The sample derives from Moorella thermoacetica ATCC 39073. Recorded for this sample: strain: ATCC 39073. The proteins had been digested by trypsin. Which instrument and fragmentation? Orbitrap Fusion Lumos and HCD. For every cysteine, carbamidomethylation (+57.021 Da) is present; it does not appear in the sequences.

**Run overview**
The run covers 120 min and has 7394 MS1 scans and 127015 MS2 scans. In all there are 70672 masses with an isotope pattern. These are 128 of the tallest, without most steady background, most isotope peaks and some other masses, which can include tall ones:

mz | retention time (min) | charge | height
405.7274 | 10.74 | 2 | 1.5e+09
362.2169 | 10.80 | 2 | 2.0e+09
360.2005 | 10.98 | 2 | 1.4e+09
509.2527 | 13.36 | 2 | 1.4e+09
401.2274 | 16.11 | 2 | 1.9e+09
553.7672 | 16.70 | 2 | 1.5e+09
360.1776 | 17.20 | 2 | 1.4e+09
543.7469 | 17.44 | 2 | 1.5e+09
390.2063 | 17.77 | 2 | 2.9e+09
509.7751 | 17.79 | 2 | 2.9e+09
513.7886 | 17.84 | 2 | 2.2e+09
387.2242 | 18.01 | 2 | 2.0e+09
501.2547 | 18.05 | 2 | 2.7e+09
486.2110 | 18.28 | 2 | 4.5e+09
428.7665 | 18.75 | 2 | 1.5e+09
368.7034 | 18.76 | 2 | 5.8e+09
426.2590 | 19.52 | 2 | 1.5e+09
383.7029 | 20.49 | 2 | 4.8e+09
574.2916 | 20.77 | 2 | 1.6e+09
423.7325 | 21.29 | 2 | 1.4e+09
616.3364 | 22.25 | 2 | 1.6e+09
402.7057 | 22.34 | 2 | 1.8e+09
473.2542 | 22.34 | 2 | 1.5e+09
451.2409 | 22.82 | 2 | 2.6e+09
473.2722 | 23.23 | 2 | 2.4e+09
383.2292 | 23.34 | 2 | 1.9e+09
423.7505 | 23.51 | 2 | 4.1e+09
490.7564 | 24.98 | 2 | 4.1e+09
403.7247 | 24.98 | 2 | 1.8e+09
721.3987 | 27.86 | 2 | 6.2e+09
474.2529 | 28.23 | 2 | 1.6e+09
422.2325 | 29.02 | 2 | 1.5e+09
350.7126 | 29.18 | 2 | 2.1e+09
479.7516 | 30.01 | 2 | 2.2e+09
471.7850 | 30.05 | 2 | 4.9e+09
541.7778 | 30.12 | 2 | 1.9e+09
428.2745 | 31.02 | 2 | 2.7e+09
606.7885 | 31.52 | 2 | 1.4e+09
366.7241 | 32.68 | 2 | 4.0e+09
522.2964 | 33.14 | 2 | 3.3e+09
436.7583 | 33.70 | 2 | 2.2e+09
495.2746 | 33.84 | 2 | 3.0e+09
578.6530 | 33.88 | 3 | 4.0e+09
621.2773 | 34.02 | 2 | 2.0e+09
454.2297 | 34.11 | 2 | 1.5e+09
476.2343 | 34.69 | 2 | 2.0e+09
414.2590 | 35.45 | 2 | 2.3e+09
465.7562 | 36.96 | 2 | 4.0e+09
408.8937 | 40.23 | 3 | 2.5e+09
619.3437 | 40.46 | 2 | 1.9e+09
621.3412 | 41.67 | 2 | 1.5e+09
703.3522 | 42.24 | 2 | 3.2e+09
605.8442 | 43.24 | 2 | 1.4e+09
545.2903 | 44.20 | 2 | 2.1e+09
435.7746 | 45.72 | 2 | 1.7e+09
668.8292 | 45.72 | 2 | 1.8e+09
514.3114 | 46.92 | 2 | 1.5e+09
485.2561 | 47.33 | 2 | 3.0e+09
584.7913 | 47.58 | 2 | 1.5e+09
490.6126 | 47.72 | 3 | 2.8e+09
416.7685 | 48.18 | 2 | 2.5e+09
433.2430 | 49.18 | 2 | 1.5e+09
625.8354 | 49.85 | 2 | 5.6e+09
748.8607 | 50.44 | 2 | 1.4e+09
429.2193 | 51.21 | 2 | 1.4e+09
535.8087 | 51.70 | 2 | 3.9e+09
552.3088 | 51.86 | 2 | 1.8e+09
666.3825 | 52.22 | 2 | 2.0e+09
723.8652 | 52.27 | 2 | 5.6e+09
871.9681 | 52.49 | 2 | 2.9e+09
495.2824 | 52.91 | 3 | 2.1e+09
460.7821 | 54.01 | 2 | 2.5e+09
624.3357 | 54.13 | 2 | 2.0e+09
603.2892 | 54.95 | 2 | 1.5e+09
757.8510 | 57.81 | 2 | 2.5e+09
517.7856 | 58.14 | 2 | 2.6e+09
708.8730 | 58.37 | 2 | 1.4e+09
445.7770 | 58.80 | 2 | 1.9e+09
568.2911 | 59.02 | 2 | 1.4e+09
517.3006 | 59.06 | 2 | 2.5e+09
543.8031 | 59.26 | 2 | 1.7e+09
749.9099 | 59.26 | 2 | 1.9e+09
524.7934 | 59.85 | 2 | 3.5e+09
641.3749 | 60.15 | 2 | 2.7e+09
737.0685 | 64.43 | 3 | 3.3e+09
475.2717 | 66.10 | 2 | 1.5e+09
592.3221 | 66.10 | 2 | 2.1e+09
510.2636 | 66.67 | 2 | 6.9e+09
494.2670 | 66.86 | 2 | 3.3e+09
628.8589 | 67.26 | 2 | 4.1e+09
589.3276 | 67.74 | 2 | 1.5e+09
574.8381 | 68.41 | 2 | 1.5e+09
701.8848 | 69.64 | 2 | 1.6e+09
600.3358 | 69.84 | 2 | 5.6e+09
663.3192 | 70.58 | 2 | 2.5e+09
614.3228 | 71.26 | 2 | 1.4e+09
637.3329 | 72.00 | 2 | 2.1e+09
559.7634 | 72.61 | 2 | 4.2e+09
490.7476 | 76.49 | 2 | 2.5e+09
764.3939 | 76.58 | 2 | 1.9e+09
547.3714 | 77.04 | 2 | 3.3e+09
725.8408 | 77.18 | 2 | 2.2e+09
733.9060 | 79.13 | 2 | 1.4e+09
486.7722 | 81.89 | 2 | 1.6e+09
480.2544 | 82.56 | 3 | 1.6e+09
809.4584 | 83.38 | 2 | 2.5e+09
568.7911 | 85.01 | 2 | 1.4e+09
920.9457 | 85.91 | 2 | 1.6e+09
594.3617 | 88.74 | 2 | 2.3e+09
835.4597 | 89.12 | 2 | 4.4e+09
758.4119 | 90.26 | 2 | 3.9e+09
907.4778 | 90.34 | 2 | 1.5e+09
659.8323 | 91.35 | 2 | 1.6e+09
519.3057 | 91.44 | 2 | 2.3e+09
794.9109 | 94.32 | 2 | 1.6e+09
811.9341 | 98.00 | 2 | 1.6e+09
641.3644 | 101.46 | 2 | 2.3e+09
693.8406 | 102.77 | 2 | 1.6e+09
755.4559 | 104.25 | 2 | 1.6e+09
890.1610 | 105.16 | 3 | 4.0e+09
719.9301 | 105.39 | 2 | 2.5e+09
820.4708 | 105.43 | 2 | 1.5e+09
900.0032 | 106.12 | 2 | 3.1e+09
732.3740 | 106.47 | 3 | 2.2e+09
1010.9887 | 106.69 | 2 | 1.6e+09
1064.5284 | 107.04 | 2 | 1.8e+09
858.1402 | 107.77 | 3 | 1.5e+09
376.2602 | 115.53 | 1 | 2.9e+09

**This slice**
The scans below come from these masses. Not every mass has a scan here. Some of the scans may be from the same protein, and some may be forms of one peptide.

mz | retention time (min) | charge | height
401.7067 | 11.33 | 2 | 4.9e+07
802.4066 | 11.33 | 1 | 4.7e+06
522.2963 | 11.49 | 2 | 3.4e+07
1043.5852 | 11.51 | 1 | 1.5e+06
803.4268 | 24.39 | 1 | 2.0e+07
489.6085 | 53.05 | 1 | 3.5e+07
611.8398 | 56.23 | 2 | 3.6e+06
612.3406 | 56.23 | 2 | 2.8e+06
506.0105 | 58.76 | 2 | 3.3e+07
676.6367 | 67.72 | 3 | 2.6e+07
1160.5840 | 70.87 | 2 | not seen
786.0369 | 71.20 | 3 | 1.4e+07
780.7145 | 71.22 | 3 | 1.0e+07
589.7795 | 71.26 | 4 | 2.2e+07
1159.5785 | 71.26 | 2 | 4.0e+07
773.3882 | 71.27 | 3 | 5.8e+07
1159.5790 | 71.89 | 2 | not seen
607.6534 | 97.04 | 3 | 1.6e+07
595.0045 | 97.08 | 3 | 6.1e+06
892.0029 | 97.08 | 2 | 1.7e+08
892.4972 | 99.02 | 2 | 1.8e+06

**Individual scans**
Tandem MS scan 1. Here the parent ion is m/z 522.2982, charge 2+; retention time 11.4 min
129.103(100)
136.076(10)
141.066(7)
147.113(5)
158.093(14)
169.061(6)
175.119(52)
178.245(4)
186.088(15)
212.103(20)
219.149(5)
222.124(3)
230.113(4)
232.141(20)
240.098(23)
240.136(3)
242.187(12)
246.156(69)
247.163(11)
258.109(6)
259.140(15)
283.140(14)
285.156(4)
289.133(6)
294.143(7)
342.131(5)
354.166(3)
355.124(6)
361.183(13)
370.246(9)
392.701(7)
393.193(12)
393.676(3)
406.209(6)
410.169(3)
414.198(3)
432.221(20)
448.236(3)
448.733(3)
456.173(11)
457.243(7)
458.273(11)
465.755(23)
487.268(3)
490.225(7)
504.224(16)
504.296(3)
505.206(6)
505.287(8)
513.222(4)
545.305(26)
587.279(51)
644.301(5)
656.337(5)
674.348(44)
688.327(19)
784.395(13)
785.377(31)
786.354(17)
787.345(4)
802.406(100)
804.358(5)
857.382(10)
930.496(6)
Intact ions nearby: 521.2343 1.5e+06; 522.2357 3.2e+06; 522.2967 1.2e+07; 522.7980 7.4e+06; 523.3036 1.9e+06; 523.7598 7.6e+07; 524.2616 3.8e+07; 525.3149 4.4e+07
Annotation: {"y(1)-NH3": 158.093, "y(1)": 175.119, "int(QE-CO)": 230.113, "y(2)": 232.141, "int(QE-H2O)": 240.098, "b(2)": 242.187, "int(QE)": 258.109, "y(3)": 361.183, "b(3)": 370.246, "y(7)-H2O(2+)": 392.701, "y(7)-NH3(2+)": 393.193, "y(4)": 432.221, "y(8)-NH3(2+)": 457.243, "y(8)(2+)": 465.755, "y(5)": 545.305, "y(6)-H2O": 656.337, "y(6)": 674.348, "y(7)-H2O": 784.395, "y(7)-NH3": 785.377, "y(7)": 802.406, "y(8)": 930.496}
Matches:
1. IKQEIAEGR 99%

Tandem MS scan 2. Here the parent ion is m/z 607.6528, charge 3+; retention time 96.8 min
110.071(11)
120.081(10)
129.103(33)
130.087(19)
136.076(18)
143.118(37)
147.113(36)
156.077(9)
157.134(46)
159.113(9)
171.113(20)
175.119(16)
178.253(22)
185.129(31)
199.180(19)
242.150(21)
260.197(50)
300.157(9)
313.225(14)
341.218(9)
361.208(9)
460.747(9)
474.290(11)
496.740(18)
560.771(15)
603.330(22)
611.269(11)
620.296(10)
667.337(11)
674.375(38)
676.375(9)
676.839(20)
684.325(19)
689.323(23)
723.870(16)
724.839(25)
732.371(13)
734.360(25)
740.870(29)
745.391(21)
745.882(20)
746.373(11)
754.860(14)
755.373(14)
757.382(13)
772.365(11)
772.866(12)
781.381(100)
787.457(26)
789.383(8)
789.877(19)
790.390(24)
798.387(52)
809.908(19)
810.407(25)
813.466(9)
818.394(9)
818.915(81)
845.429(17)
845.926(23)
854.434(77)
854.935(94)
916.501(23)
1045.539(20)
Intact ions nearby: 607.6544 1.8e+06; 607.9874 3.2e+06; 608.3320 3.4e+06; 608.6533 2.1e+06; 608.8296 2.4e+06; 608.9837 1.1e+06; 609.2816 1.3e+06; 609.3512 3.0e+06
Annotation: {"y(1)-H2O": 129.103, "y(1)-NH3": 130.087, "y(1)": 147.113, "a(2)": 157.134, "b(2)": 185.129, "b(3)": 242.150, "y(2)": 260.197, "a(4)": 313.225, "b(4)": 341.218, "y(12)(2+)": 684.325, "y(13)(2+)": 740.870, "y(15)-H2O(2+)": 809.908, "y(15)-NH3(2+)": 810.407, "y(15)(2+)": 818.915, "y(16)-H2O(2+)": 845.429, "y(16)-NH3(2+)": 845.926, "y(16)(2+)": 854.434, "y(16)(2+) 13C": 854.935}
Matches:
1. LAGVLGISQDQLVNDLK plus a calcium ion in place of two protons (+37.947 Da), site not determined 40%

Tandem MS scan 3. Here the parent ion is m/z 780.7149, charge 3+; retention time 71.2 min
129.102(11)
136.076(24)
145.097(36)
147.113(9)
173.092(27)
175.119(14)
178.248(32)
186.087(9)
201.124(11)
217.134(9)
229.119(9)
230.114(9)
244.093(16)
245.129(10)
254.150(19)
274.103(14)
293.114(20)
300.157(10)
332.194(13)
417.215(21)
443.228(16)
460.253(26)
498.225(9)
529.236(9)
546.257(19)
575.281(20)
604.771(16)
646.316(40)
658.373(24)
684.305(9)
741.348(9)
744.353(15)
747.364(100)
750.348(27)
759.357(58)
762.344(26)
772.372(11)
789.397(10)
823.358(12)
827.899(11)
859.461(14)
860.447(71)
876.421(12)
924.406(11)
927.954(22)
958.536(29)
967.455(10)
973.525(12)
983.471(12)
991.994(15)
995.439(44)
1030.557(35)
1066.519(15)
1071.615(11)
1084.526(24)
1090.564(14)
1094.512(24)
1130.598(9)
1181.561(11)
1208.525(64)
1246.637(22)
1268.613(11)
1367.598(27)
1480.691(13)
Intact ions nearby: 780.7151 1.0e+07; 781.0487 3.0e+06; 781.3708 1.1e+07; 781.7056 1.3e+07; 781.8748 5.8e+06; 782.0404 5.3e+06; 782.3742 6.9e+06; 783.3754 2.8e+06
Annotation: {"y(1)-H2O": 129.102, "a(2)": 145.097, "y(1)": 147.113, "b(2)": 173.092, "int(GQ)": 186.087, "int(TV)": 201.124, "b(3)": 230.114, "int(DQ)": 244.093, "int(SEG)": 274.103, "int(EGL)": 300.157, "y(3)": 332.194, "y(4)-NH3": 443.228, "y(4)": 460.253, "y(5)": 575.281, "y(6)": 646.316, "y(7)": 747.364, "b(8)": 823.358, "y(16)(2+)": 827.899, "y(8)": 860.447, "b(9)": 924.406, "y(18)(2+)": 927.954, "y(9)": 973.525, "y(19)-NH3(2+)": 983.471, "y(19)(2+)": 991.994, "b(10)": 995.439, "y(10)": 1030.557, "a(11)": 1066.519, "y(21)(2+)": 1084.526, "b(11)": 1094.512, "y(12)": 1246.637, "b(14)": 1367.598, "b(15)": 1480.691}
Matches:
1. TAGQQTVDTAVSEGLITADQGQK with a sodium ion in place of a proton (+21.982 Da); the site is not settled 90%

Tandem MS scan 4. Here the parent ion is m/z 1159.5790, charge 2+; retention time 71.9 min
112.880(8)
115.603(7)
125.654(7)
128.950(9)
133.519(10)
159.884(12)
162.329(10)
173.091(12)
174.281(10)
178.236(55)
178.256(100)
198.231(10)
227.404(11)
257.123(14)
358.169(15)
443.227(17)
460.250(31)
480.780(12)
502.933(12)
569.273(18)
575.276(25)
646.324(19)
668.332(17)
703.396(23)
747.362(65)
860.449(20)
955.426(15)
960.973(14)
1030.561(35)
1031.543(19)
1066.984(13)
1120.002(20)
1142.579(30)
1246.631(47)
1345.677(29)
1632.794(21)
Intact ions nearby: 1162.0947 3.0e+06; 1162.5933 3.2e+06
Relative to scan 3, the neutral mass is about 21.98 Da lighter. Shared peaks include scan 3's b(2), y(4), y(5), y(6), y(7), y(8), y(10) and y(12).
Annotation: {"b(2)": 173.091, "int(QQ)": 257.123, "b(4)": 358.169, "y(4)-NH3": 443.227, "y(4)": 460.250, "b(6)-H2O": 569.273, "y(5)": 575.276, "y(6)": 646.324, "b(7)-H2O": 668.332, "y(7)": 747.362, "y(8)": 860.449, "y(10)": 1030.561, "y(11)-NH3": 1142.579, "y(12)": 1246.631, "y(13)": 1345.677, "y(16)": 1632.794}
Matches:
1. TAGQQTVDTAVSEGLITADQGQK 99%

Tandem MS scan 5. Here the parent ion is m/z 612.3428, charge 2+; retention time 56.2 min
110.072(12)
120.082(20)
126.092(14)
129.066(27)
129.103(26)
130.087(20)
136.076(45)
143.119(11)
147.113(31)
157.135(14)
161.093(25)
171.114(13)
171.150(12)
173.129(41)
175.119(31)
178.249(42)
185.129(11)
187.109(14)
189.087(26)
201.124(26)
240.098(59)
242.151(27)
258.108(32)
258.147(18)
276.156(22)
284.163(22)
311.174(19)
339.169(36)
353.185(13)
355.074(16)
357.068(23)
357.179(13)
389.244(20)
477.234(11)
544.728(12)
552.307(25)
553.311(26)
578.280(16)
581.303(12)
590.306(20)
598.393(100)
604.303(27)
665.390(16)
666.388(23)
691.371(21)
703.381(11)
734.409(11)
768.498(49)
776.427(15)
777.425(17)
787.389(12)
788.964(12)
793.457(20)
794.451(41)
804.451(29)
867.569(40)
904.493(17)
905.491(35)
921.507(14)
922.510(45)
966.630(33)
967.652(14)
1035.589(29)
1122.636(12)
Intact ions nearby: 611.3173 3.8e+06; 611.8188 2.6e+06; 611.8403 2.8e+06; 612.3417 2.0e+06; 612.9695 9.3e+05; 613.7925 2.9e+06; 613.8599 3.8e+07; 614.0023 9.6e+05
Annotation: {"y(1)-H2O": 129.103, "y(1)-NH3": 130.087, "immonium Y": 136.076, "y(1)": 147.113, "a(2)": 161.093, "b(2)": 189.087, "y(2)-H2O": 258.147, "y(2)": 276.156, "b(3)-H2O": 284.163, "y(3)": 389.244, "y(4)": 552.307, "y(4) 13C": 553.311, "y(5)": 665.390, "y(5) 13C": 666.388, "y(6)-NH3": 776.427, "y(6)-NH3 13C": 777.425, "y(6)": 793.457, "y(7)-NH3": 904.493, "y(7)-NH3 13C": 905.491, "y(7)": 921.507, "y(7) 13C": 922.510}
Matches:
1. TSLQQIYLEK selected as M+1 98%

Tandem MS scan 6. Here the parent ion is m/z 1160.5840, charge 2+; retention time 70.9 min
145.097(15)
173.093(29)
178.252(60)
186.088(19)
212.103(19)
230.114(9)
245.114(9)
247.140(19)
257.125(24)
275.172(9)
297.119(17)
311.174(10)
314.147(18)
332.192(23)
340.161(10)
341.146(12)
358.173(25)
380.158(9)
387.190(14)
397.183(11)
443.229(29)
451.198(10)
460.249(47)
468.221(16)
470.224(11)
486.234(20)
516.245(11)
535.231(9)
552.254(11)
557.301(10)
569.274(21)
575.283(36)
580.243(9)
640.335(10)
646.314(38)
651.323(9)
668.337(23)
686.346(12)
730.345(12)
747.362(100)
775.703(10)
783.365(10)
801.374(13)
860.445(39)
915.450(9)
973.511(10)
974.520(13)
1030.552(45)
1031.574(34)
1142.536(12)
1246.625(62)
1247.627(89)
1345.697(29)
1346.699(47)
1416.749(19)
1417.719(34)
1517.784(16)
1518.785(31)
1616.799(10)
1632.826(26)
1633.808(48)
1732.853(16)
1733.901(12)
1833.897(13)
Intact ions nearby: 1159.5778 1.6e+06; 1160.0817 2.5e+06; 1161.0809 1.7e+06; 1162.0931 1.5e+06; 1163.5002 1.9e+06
Annotation: {"a(2)": 145.097, "b(2)": 173.093, "int(GQ)": 186.088, "b(3)-H2O": 212.103, "b(3)": 230.114, "int(QQ)": 257.125, "y(2)": 275.172, "int(GQQ)": 314.147, "y(3)": 332.192, "b(4)-H2O": 340.161, "b(4)-NH3": 341.146, "b(4)": 358.173, "int(VDTA)": 387.190, "y(4)-NH3": 443.229, "y(4)": 460.249, "b(5)-H2O": 468.221, "b(5)": 486.234, "b(6)-H2O": 569.274, "y(5)": 575.283, "y(6)": 646.314, "b(7)-H2O": 668.337, "b(7)": 686.346, "y(7)-NH3": 730.345, "y(7)": 747.362, "b(8)-H2O": 783.365, "b(8)": 801.374, "y(8)": 860.445, "y(10)": 1030.552, "b(12)-NH3": 1142.536, "y(12)": 1246.625, "y(12) 13C": 1247.627, "y(13)": 1345.697, "y(13) 13C": 1346.699, "y(14)": 1416.749, "y(15)": 1517.784, "y(15) 13C": 1518.785, "y(16)": 1632.826}
Matches:
1. TAGQQTVDTAVSEGLITADQGQK selected as M+2 99%

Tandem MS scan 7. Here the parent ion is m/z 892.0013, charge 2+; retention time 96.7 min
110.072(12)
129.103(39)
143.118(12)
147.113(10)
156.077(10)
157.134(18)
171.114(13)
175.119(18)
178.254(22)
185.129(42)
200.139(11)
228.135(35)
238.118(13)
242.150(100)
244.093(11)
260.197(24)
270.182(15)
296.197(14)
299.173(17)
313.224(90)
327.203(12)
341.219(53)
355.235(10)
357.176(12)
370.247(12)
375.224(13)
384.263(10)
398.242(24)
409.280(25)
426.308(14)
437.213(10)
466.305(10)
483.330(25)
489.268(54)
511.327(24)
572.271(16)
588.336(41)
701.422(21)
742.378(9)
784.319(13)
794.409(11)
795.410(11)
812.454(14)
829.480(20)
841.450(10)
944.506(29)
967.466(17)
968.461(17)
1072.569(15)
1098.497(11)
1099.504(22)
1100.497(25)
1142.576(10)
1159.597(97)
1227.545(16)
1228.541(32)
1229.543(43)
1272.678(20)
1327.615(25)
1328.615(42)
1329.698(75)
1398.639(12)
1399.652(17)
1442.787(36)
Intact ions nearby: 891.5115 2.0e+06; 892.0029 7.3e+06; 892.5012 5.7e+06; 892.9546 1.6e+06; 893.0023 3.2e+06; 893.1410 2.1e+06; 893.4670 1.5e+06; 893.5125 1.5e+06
Annotation: {"y(1)-H2O": 129.103, "int(LG-CO)": 143.118, "y(1)": 147.113, "a(2)": 157.134, "int(LG)": 171.114, "b(2)": 185.129, "int(AGV)": 228.135, "b(3)": 242.150, "int(QD)": 244.093, "y(2)": 260.197, "int(GVL)": 270.182, "a(4)": 313.224, "int(LVN)": 327.203, "b(4)": 341.219, "int(DQL)": 357.176, "y(3)": 375.224, "a(6)": 483.330, "y(4)": 489.268, "b(6)": 511.327, "y(5)": 588.336, "y(6)": 701.422, "y(7)-NH3": 812.454, "y(7)": 829.480, "y(8)": 944.506, "y(9)": 1072.569, "y(10)-NH3": 1142.576, "y(10)": 1159.597, "y(11)": 1272.678, "y(12)": 1329.698, "y(13)": 1442.787}
Matches:
1. LAGVLGISQDQLVNDLK 99%

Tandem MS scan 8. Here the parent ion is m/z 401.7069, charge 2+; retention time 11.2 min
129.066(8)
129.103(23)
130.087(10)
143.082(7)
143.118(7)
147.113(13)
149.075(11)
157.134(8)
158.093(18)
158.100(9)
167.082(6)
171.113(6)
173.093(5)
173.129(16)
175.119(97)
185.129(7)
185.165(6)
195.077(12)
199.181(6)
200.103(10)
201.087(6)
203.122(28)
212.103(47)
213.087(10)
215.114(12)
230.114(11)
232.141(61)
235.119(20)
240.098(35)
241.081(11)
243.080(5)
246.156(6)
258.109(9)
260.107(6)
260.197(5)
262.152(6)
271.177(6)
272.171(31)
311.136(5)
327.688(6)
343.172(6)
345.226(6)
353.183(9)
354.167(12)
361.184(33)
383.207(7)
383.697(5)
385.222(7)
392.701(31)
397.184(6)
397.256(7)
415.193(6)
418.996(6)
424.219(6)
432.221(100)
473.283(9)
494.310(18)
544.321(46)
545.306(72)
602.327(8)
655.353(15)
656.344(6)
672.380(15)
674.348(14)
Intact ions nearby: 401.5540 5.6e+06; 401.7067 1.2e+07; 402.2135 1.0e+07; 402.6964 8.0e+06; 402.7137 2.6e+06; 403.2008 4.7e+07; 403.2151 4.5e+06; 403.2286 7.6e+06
Compared with scan 1, the neutral mass is about 241.18 Da lighter. The peaks in common include scan 1's y(1), y(2), y(3), y(4), y(5) and y(6).
Annotation: {"int(IA-CO)": 157.134, "y(1)-NH3": 158.093, "int(AE-CO)": 173.093, "y(1)": 175.119, "int(IA)": 185.129, "int(AE)": 201.087, "y(2)-NH3": 215.114, "a(2)": 230.114, "y(2)": 232.141, "b(2)-H2O": 240.098, "b(2)-NH3": 241.081, "b(2)": 258.109, "y(3)-H2O": 343.172, "b(3)-H2O": 353.183, "b(3)-NH3": 354.167, "y(3)": 361.184, "prec-H2O(2+)": 392.701, "y(4)-NH3": 415.193, "b(4)-H2O": 424.219, "y(4)": 432.221, "y(5)": 545.306, "y(6)-H2O": 656.344, "y(6)": 674.348}
Matches:
1. QEIAEGR 99%
Probable second peptide in the scan: MQAQVAR, charge 2, m/z 402.21; its peaks: y(2) 246.156, b(2) 260.107, y(3) 345.226, y(4) 473.283, y(5) 544.321, y(6) 672.380

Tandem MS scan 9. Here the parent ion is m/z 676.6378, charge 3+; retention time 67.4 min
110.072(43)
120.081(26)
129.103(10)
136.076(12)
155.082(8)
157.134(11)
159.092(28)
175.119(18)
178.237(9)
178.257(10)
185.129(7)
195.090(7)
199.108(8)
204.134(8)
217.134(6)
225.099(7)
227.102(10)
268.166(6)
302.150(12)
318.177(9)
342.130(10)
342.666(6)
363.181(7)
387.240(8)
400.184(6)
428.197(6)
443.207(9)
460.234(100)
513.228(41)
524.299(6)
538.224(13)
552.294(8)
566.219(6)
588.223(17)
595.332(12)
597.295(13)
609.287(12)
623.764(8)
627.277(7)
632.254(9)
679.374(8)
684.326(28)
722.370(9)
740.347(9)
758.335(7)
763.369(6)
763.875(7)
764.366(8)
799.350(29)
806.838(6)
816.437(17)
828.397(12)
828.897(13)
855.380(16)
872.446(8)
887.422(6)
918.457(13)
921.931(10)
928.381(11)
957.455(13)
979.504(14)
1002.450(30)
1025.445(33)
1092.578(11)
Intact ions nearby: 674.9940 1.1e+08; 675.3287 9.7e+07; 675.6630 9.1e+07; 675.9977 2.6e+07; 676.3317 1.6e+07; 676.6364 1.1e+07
Annotation: {"immonium H": 110.072, "immonium F": 120.081, "int(PG)": 155.082, "y(1)": 175.119, "int(HG)": 195.090, "int(PE-CO)": 199.108, "a(2)": 217.134, "int(SH)": 225.099, "int(PE)": 227.102, "int(PGL)": 268.166, "b(3)": 302.150, "int(DPE)": 342.130, "y(6)(2+)": 342.666, "y(3)": 363.181, "y(7)(2+)": 400.184, "y(4)-NH3": 443.207, "y(4)": 460.234, "y(9)(2+)": 513.228, "a(5)": 524.299, "b(5)": 552.294, "int(PEDSH)": 566.219, "y(5)": 597.295, "y(17)(3+)": 627.277, "y(6)": 684.326, "y(7)": 799.350, "y(14)(2+)": 806.838, "b(8)": 887.422, "b(9)": 1002.450, "y(9)": 1025.445}
Matches:
1. FPGLHGMFDPEDSHPGMR selected as M+1 99%

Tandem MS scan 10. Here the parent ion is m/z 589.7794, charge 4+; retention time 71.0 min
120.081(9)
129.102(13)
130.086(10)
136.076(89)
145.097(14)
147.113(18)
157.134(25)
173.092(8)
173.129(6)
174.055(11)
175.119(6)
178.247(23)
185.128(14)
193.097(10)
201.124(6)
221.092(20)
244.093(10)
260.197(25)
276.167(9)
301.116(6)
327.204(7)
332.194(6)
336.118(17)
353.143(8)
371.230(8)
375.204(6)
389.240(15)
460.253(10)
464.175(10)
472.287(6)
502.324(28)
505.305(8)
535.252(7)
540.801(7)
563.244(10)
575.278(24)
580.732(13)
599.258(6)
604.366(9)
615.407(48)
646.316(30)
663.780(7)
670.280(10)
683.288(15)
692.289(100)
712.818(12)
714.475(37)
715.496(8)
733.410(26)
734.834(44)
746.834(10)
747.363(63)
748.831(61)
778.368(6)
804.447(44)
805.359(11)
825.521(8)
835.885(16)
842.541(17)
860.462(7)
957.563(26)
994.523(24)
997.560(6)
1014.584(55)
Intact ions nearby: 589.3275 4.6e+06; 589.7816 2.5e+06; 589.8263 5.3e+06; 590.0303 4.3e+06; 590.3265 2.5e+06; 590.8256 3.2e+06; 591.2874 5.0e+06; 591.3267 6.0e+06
Annotation: {"y(1)-H2O": 129.102, "y(1)-NH3": 130.086, "a(2)": 145.097, "y(1)": 147.113, "b(2)": 173.092, "y(3)": 332.194, "y(4)": 460.253, "y(5)": 575.278, "y(6)": 646.316, "y(7)": 747.363, "y(16)(2+)": 835.885}
Matches:
1. TAGQQTVDTAVSEGLITADQGQK with a calcium ion in place of two protons (+37.947 Da) (unlocalised) 40%

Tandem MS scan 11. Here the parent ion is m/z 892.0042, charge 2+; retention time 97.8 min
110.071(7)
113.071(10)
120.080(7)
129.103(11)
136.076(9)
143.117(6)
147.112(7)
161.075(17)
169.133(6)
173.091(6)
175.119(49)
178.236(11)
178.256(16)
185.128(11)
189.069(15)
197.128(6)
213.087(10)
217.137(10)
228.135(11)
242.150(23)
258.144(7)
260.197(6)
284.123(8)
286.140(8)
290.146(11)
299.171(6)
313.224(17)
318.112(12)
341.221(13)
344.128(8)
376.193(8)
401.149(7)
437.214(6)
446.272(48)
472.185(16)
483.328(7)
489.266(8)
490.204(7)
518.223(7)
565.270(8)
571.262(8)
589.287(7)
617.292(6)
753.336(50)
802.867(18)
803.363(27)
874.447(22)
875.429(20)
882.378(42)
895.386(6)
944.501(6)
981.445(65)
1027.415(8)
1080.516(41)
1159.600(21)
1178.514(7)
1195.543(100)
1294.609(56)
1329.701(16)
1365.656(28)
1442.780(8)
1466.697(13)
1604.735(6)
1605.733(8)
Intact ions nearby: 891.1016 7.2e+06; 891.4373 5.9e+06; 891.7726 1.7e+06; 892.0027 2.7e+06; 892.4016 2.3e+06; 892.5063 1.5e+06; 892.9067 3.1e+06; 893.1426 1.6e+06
The same precursor as scan 7. Recurring here: scan 7's b(4), y(1), y(2), y(4), y(8), y(10), y(12) and y(13).
Annotation: {"y(1)-H2O": 129.103, "y(1)": 147.112, "b(2)": 185.128, "b(3)": 242.150, "y(2)": 260.197, "a(4)": 313.224, "b(4)": 341.221, "y(4)": 489.266, "y(8)": 944.501, "y(10)": 1159.600, "y(12)": 1329.701, "y(13)": 1442.780}
Matches:
1. LAGVLGISQDQLVNDLK 90%
Probable second peptide in the scan: GMETAVDVVEGMQFDR, charge 2, m/z 892.40; its peaks: y(1) 175.119, b(2) 189.069, y(2) 290.146, b(3) 318.112, y(3) 437.214, y(4) 565.270, y(6) 753.336, b(8) 803.363, y(7) 882.378, y(8) 981.445, y(9) 1080.516, y(10) 1195.543, y(11) 1294.609, y(13) 1466.697

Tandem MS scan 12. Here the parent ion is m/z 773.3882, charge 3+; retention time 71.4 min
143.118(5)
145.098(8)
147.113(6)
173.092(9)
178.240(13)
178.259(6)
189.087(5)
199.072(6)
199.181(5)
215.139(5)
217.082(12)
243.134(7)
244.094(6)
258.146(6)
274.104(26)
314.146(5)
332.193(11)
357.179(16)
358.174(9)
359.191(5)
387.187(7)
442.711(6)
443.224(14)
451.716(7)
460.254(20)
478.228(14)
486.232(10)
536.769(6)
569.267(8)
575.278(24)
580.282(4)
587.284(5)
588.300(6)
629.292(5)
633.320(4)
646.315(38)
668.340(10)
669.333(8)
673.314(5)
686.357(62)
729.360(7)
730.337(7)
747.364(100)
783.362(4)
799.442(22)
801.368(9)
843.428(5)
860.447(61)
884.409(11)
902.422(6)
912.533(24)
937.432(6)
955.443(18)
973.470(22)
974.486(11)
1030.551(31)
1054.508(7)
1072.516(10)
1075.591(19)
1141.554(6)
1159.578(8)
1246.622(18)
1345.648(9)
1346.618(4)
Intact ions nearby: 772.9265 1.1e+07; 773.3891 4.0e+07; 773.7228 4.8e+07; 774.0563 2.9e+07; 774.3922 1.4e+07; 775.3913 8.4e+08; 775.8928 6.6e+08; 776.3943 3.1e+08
The same neutral mass as scan 4, in a different charge state. Shared peaks include that scan's b(4), y(4), y(5), y(6), y(7), y(8), y(10) and y(12).
Annotation: {"a(2)": 145.098, "y(1)": 147.113, "b(2)": 173.092, "int(DT-CO)": 189.087, "int(DT-H2O)": 199.072, "int(IT)": 215.139, "int(DT)": 217.082, "int(DQ)": 244.094, "y(2)-NH3": 258.146, "int(SEG)": 274.104, "int(GQQ)": 314.146, "y(3)": 332.193, "b(4)": 358.174, "int(TAVS)": 359.191, "int(VDTA)": 387.187, "y(4)-NH3": 443.224, "y(4)": 460.254, "b(5)": 486.232, "b(6)-H2O": 569.267, "y(5)": 575.278, "b(6)": 587.284, "y(6)-NH3": 629.292, "y(6)": 646.315, "b(7)-H2O": 668.340, "b(7)-NH3": 669.333, "b(7)": 686.357, "y(7)-H2O": 729.360, "y(7)-NH3": 730.337, "y(7)": 747.364, "b(8)-H2O": 783.362, "b(8)": 801.368, "y(8)-NH3": 843.428, "y(8)": 860.447, "b(9)-H2O": 884.409, "b(9)": 902.422, "b(10)-H2O": 955.443, "b(10)": 973.470, "y(10)": 1030.551, "b(11)-H2O": 1054.508, "b(11)": 1072.516, "b(12)-H2O": 1141.554, "b(12)": 1159.578, "y(12)": 1246.622, "b(14)": 1345.648}
Matches:
1. TAGQQTVDTAVSEGLITADQGQK 99%
Probable second peptide in the scan: LENLYLLPANQTR, charge 2, m/z 772.93; its peaks: b(2) 243.134, b(3) 357.179, y(7) 799.442, y(8) 912.533, y(9) 1075.591

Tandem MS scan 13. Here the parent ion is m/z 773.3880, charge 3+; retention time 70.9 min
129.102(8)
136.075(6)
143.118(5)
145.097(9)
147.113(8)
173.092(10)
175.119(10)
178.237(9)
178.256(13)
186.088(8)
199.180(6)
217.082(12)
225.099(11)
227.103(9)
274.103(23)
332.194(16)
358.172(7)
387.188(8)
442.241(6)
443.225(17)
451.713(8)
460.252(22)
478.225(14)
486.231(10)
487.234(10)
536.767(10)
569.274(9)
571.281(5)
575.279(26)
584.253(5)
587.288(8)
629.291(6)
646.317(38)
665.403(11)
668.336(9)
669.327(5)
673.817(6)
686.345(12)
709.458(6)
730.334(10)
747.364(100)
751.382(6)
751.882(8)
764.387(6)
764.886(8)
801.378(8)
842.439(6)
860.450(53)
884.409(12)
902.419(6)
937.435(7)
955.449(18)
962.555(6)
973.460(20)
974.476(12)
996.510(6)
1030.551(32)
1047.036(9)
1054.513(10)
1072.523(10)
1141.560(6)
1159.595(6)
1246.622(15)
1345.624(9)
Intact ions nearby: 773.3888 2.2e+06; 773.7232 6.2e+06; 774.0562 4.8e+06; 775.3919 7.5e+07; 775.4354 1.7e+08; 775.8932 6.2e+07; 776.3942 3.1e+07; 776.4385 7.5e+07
Same precursor as scan 12 and at about the same time. Shared peaks include that scan's y(3), y(4), y(5), y(6), y(7), y(8), y(10) and y(12).
Annotation: {"y(1)-H2O": 129.102, "a(2)": 145.097, "y(1)": 147.113, "b(2)": 173.092, "int(GQ)": 186.088, "int(DT)": 217.082, "int(SEG)": 274.103, "y(3)": 332.194, "b(4)": 358.172, "int(VDTA)": 387.188, "y(4)-H2O": 442.241, "y(4)-NH3": 443.225, "y(4)": 460.252, "b(5)": 486.231, "b(6)-H2O": 569.274, "y(5)": 575.279, "y(6)-NH3": 629.291, "y(6)": 646.317, "b(7)-H2O": 668.336, "b(7)-NH3": 669.327, "b(7)": 686.345, "y(7)-NH3": 730.334, "y(7)": 747.364, "b(8)": 801.378, "y(8)-H2O": 842.439, "y(8)": 860.450, "b(9)-H2O": 884.409, "b(9)": 902.419, "b(10)-H2O": 955.449, "b(10)": 973.460, "y(10)": 1030.551, "b(11)-H2O": 1054.513, "b(11)": 1072.523, "b(12)-H2O": 1141.560, "y(11)": 1159.595, "y(12)": 1246.622, "b(14)": 1345.624}
Matches:
1. TAGQQTVDTAVSEGLITADQGQK 99%

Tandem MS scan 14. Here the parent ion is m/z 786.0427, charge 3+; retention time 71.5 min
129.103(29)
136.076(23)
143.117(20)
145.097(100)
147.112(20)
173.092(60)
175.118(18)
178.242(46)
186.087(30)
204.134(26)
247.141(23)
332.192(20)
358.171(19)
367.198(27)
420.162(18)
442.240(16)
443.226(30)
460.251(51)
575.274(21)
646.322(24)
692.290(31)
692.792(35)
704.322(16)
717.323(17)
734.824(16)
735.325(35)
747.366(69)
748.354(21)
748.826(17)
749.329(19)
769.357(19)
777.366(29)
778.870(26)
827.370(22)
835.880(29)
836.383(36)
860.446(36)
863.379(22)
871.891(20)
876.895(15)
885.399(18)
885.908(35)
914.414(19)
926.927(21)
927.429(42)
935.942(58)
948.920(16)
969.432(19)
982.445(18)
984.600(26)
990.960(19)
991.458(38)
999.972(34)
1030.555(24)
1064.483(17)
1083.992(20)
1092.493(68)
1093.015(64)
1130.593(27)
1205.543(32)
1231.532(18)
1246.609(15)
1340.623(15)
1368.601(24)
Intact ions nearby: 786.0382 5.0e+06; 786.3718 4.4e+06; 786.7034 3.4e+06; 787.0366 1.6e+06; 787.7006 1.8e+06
Against scan 4, this peptide measures about 37.96 Da heavier. The peaks in common include scan 4's b(4), y(4), y(5), y(6), y(7), y(8), y(10) and y(12).
Annotation: {"y(1)-H2O": 129.103, "a(2)": 145.097, "y(1)": 147.112, "b(2)": 173.092, "int(GQ)": 186.087, "y(3)": 332.192, "b(4)": 358.171, "y(4)-H2O": 442.240, "y(4)-NH3": 443.226, "y(4)": 460.251, "y(5)": 575.274, "y(6)": 646.322, "y(7)": 747.366, "y(16)-NH3(2+)": 827.370, "y(16)(2+)": 835.880, "y(16)(2+) 13C": 836.383, "y(8)": 860.446, "y(17)-NH3(2+)": 876.895, "y(17)(2+)": 885.399, "y(17)(2+) 13C": 885.908, "y(18)-H2O(2+)": 926.927, "y(18)-NH3(2+)": 927.429, "y(18)(2+)": 935.942, "y(19)-H2O(2+)": 990.960, "y(19)-NH3(2+)": 991.458, "y(19)(2+)": 999.972, "y(10)": 1030.555, "y(21)-NH3(2+)": 1083.992, "y(21)(2+)": 1092.493, "y(12)": 1246.609}
Matches:
1. TAGQQTVDTAVSEGLITADQGQK, carrying a calcium ion in place of two protons (+37.947 Da) at an undetermined site 90%

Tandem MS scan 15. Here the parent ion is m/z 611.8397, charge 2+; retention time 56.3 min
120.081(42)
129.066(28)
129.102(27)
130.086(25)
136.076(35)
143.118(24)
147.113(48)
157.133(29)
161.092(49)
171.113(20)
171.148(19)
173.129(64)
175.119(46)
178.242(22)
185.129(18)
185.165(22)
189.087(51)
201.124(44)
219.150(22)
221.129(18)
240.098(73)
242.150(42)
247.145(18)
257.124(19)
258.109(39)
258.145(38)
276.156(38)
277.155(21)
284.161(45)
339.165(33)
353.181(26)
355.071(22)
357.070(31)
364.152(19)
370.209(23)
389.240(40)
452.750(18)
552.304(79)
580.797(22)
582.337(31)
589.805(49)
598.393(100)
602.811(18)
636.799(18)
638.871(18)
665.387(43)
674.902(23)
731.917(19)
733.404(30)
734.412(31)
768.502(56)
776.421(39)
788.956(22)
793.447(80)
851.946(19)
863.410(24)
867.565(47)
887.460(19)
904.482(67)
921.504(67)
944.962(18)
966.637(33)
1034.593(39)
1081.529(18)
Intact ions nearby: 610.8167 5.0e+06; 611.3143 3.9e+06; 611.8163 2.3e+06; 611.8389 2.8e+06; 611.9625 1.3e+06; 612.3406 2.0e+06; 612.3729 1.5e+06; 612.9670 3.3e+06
Annotation: {"y(1)-H2O": 129.102, "y(1)-NH3": 130.086, "immonium Y": 136.076, "y(1)": 147.113, "a(2)": 161.092, "b(2)": 189.087, "y(2)-H2O": 258.145, "y(2)": 276.156, "b(3)-H2O": 284.161, "int(LQQ)": 370.209, "y(3)": 389.240, "y(4)": 552.304, "y(5)": 665.387, "y(6)-NH3": 776.421, "y(6)": 793.447, "y(7)-NH3": 904.482, "y(7)": 921.504, "y(8)": 1034.593}
Matches:
1. TSLQQIYLEK 75%
2. TSLQQLYLEK 20%

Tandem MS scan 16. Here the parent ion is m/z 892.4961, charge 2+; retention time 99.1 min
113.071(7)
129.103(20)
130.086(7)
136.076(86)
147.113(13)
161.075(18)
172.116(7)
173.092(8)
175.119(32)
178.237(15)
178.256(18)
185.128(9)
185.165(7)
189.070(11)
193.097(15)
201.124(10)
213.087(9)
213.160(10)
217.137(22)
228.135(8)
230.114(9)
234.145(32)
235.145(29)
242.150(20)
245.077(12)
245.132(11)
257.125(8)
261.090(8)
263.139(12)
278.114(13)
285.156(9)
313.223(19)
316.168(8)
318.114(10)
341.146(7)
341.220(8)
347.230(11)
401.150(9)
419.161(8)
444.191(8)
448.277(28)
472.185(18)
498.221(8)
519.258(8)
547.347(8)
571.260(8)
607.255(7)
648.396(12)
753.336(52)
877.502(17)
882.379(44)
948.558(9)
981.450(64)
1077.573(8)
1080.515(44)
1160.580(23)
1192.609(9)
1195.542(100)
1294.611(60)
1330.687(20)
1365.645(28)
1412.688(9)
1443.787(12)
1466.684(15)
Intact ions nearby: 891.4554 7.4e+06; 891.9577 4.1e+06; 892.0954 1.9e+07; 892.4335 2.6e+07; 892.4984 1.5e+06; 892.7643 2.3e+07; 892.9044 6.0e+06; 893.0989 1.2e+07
Annotation: {"y(1)-H2O": 129.103, "y(1)-NH3": 130.086, "y(1)": 147.113, "b(2)": 185.128, "b(3)": 242.150, "a(4)": 313.223, "b(4)": 341.220, "y(10)": 1160.580, "y(12)": 1330.687}
Matches:
1. LAGVLGISQDQLVN[+0.9840]DLK 35%
2. LAGVLGISQ[+0.9840]DQLVNDLK 15%
3. LAGVLGISQDQ[+0.9840]LVNDLK 15%

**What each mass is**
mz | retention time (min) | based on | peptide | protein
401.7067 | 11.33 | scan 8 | QEIAEGR | Uncharacterized protein (Q2RJR4)
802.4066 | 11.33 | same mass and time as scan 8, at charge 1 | QEIAEGR | Uncharacterized protein (Q2RJR4)
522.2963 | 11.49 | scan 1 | IKQEIAEGR | Uncharacterized protein (Q2RJR4)
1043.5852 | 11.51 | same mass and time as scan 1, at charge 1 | IKQEIAEGR | Uncharacterized protein (Q2RJR4)
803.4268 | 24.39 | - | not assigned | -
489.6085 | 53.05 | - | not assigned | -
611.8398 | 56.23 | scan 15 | TSLQQIYLEK (I or L uncertain) | Uncharacterized protein (Q2RJR4)
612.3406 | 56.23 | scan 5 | TSLQQIYLEK selected as M+1 | Uncharacterized protein (Q2RJR4)
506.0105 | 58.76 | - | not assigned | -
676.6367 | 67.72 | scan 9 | FPGLHGMFDPEDSHPGMR selected as M+1 | Uncharacterized protein (Q2RJR4)
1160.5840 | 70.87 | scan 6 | TAGQQTVDTAVSEGLITADQGQK selected as M+2 | Uncharacterized protein (Q2RJR4)
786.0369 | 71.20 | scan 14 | TAGQQTVDTAVSEGLITADQGQK with a calcium ion in place of two protons (+37.947 Da) (unlocalised) | Uncharacterized protein (Q2RJR4)
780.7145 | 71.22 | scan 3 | TAGQQTVDTAVSEGLITADQGQK + a sodium ion in place of a proton (+21.982 Da) (site open) | Uncharacterized protein (Q2RJR4)
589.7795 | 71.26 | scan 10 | TAGQQTVDTAVSEGLITADQGQK with a calcium ion in place of two protons (+37.947 Da); the site is not settled (only a guess) | Uncharacterized protein (Q2RJR4), if the peptide is right
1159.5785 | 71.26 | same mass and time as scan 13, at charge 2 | TAGQQTVDTAVSEGLITADQGQK | Uncharacterized protein (Q2RJR4)
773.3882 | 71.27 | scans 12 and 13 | TAGQQTVDTAVSEGLITADQGQK | Uncharacterized protein (Q2RJR4)
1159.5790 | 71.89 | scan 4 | TAGQQTVDTAVSEGLITADQGQK | Uncharacterized protein (Q2RJR4)
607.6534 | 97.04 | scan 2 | LAGVLGISQDQLVNDLK + a calcium ion in place of two protons (+37.947 Da) (site open) (only a guess) | Uncharacterized protein (Q2RJR4), if the peptide is right
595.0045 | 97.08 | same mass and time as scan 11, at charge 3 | LAGVLGISQDQLVNDLK | Uncharacterized protein (Q2RJR4)
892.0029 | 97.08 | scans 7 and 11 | LAGVLGISQDQLVNDLK | Uncharacterized protein (Q2RJR4)
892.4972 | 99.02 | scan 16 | LAGVLGISQDQLVN[+0.9840]DLK (only a guess) | Uncharacterized protein (Q2RJR4), if the peptide is right

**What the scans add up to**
- Scans 1, 3, 4, 5, 6, 7, 8, 9, 11, 12, 13, 14 and 15: 6 peptides of Uncharacterized protein (Moth_1011, Q2RJR4). These scans cover residues 38-114 of its 203 residues. Scans 2, 10 and 16 may belong here too.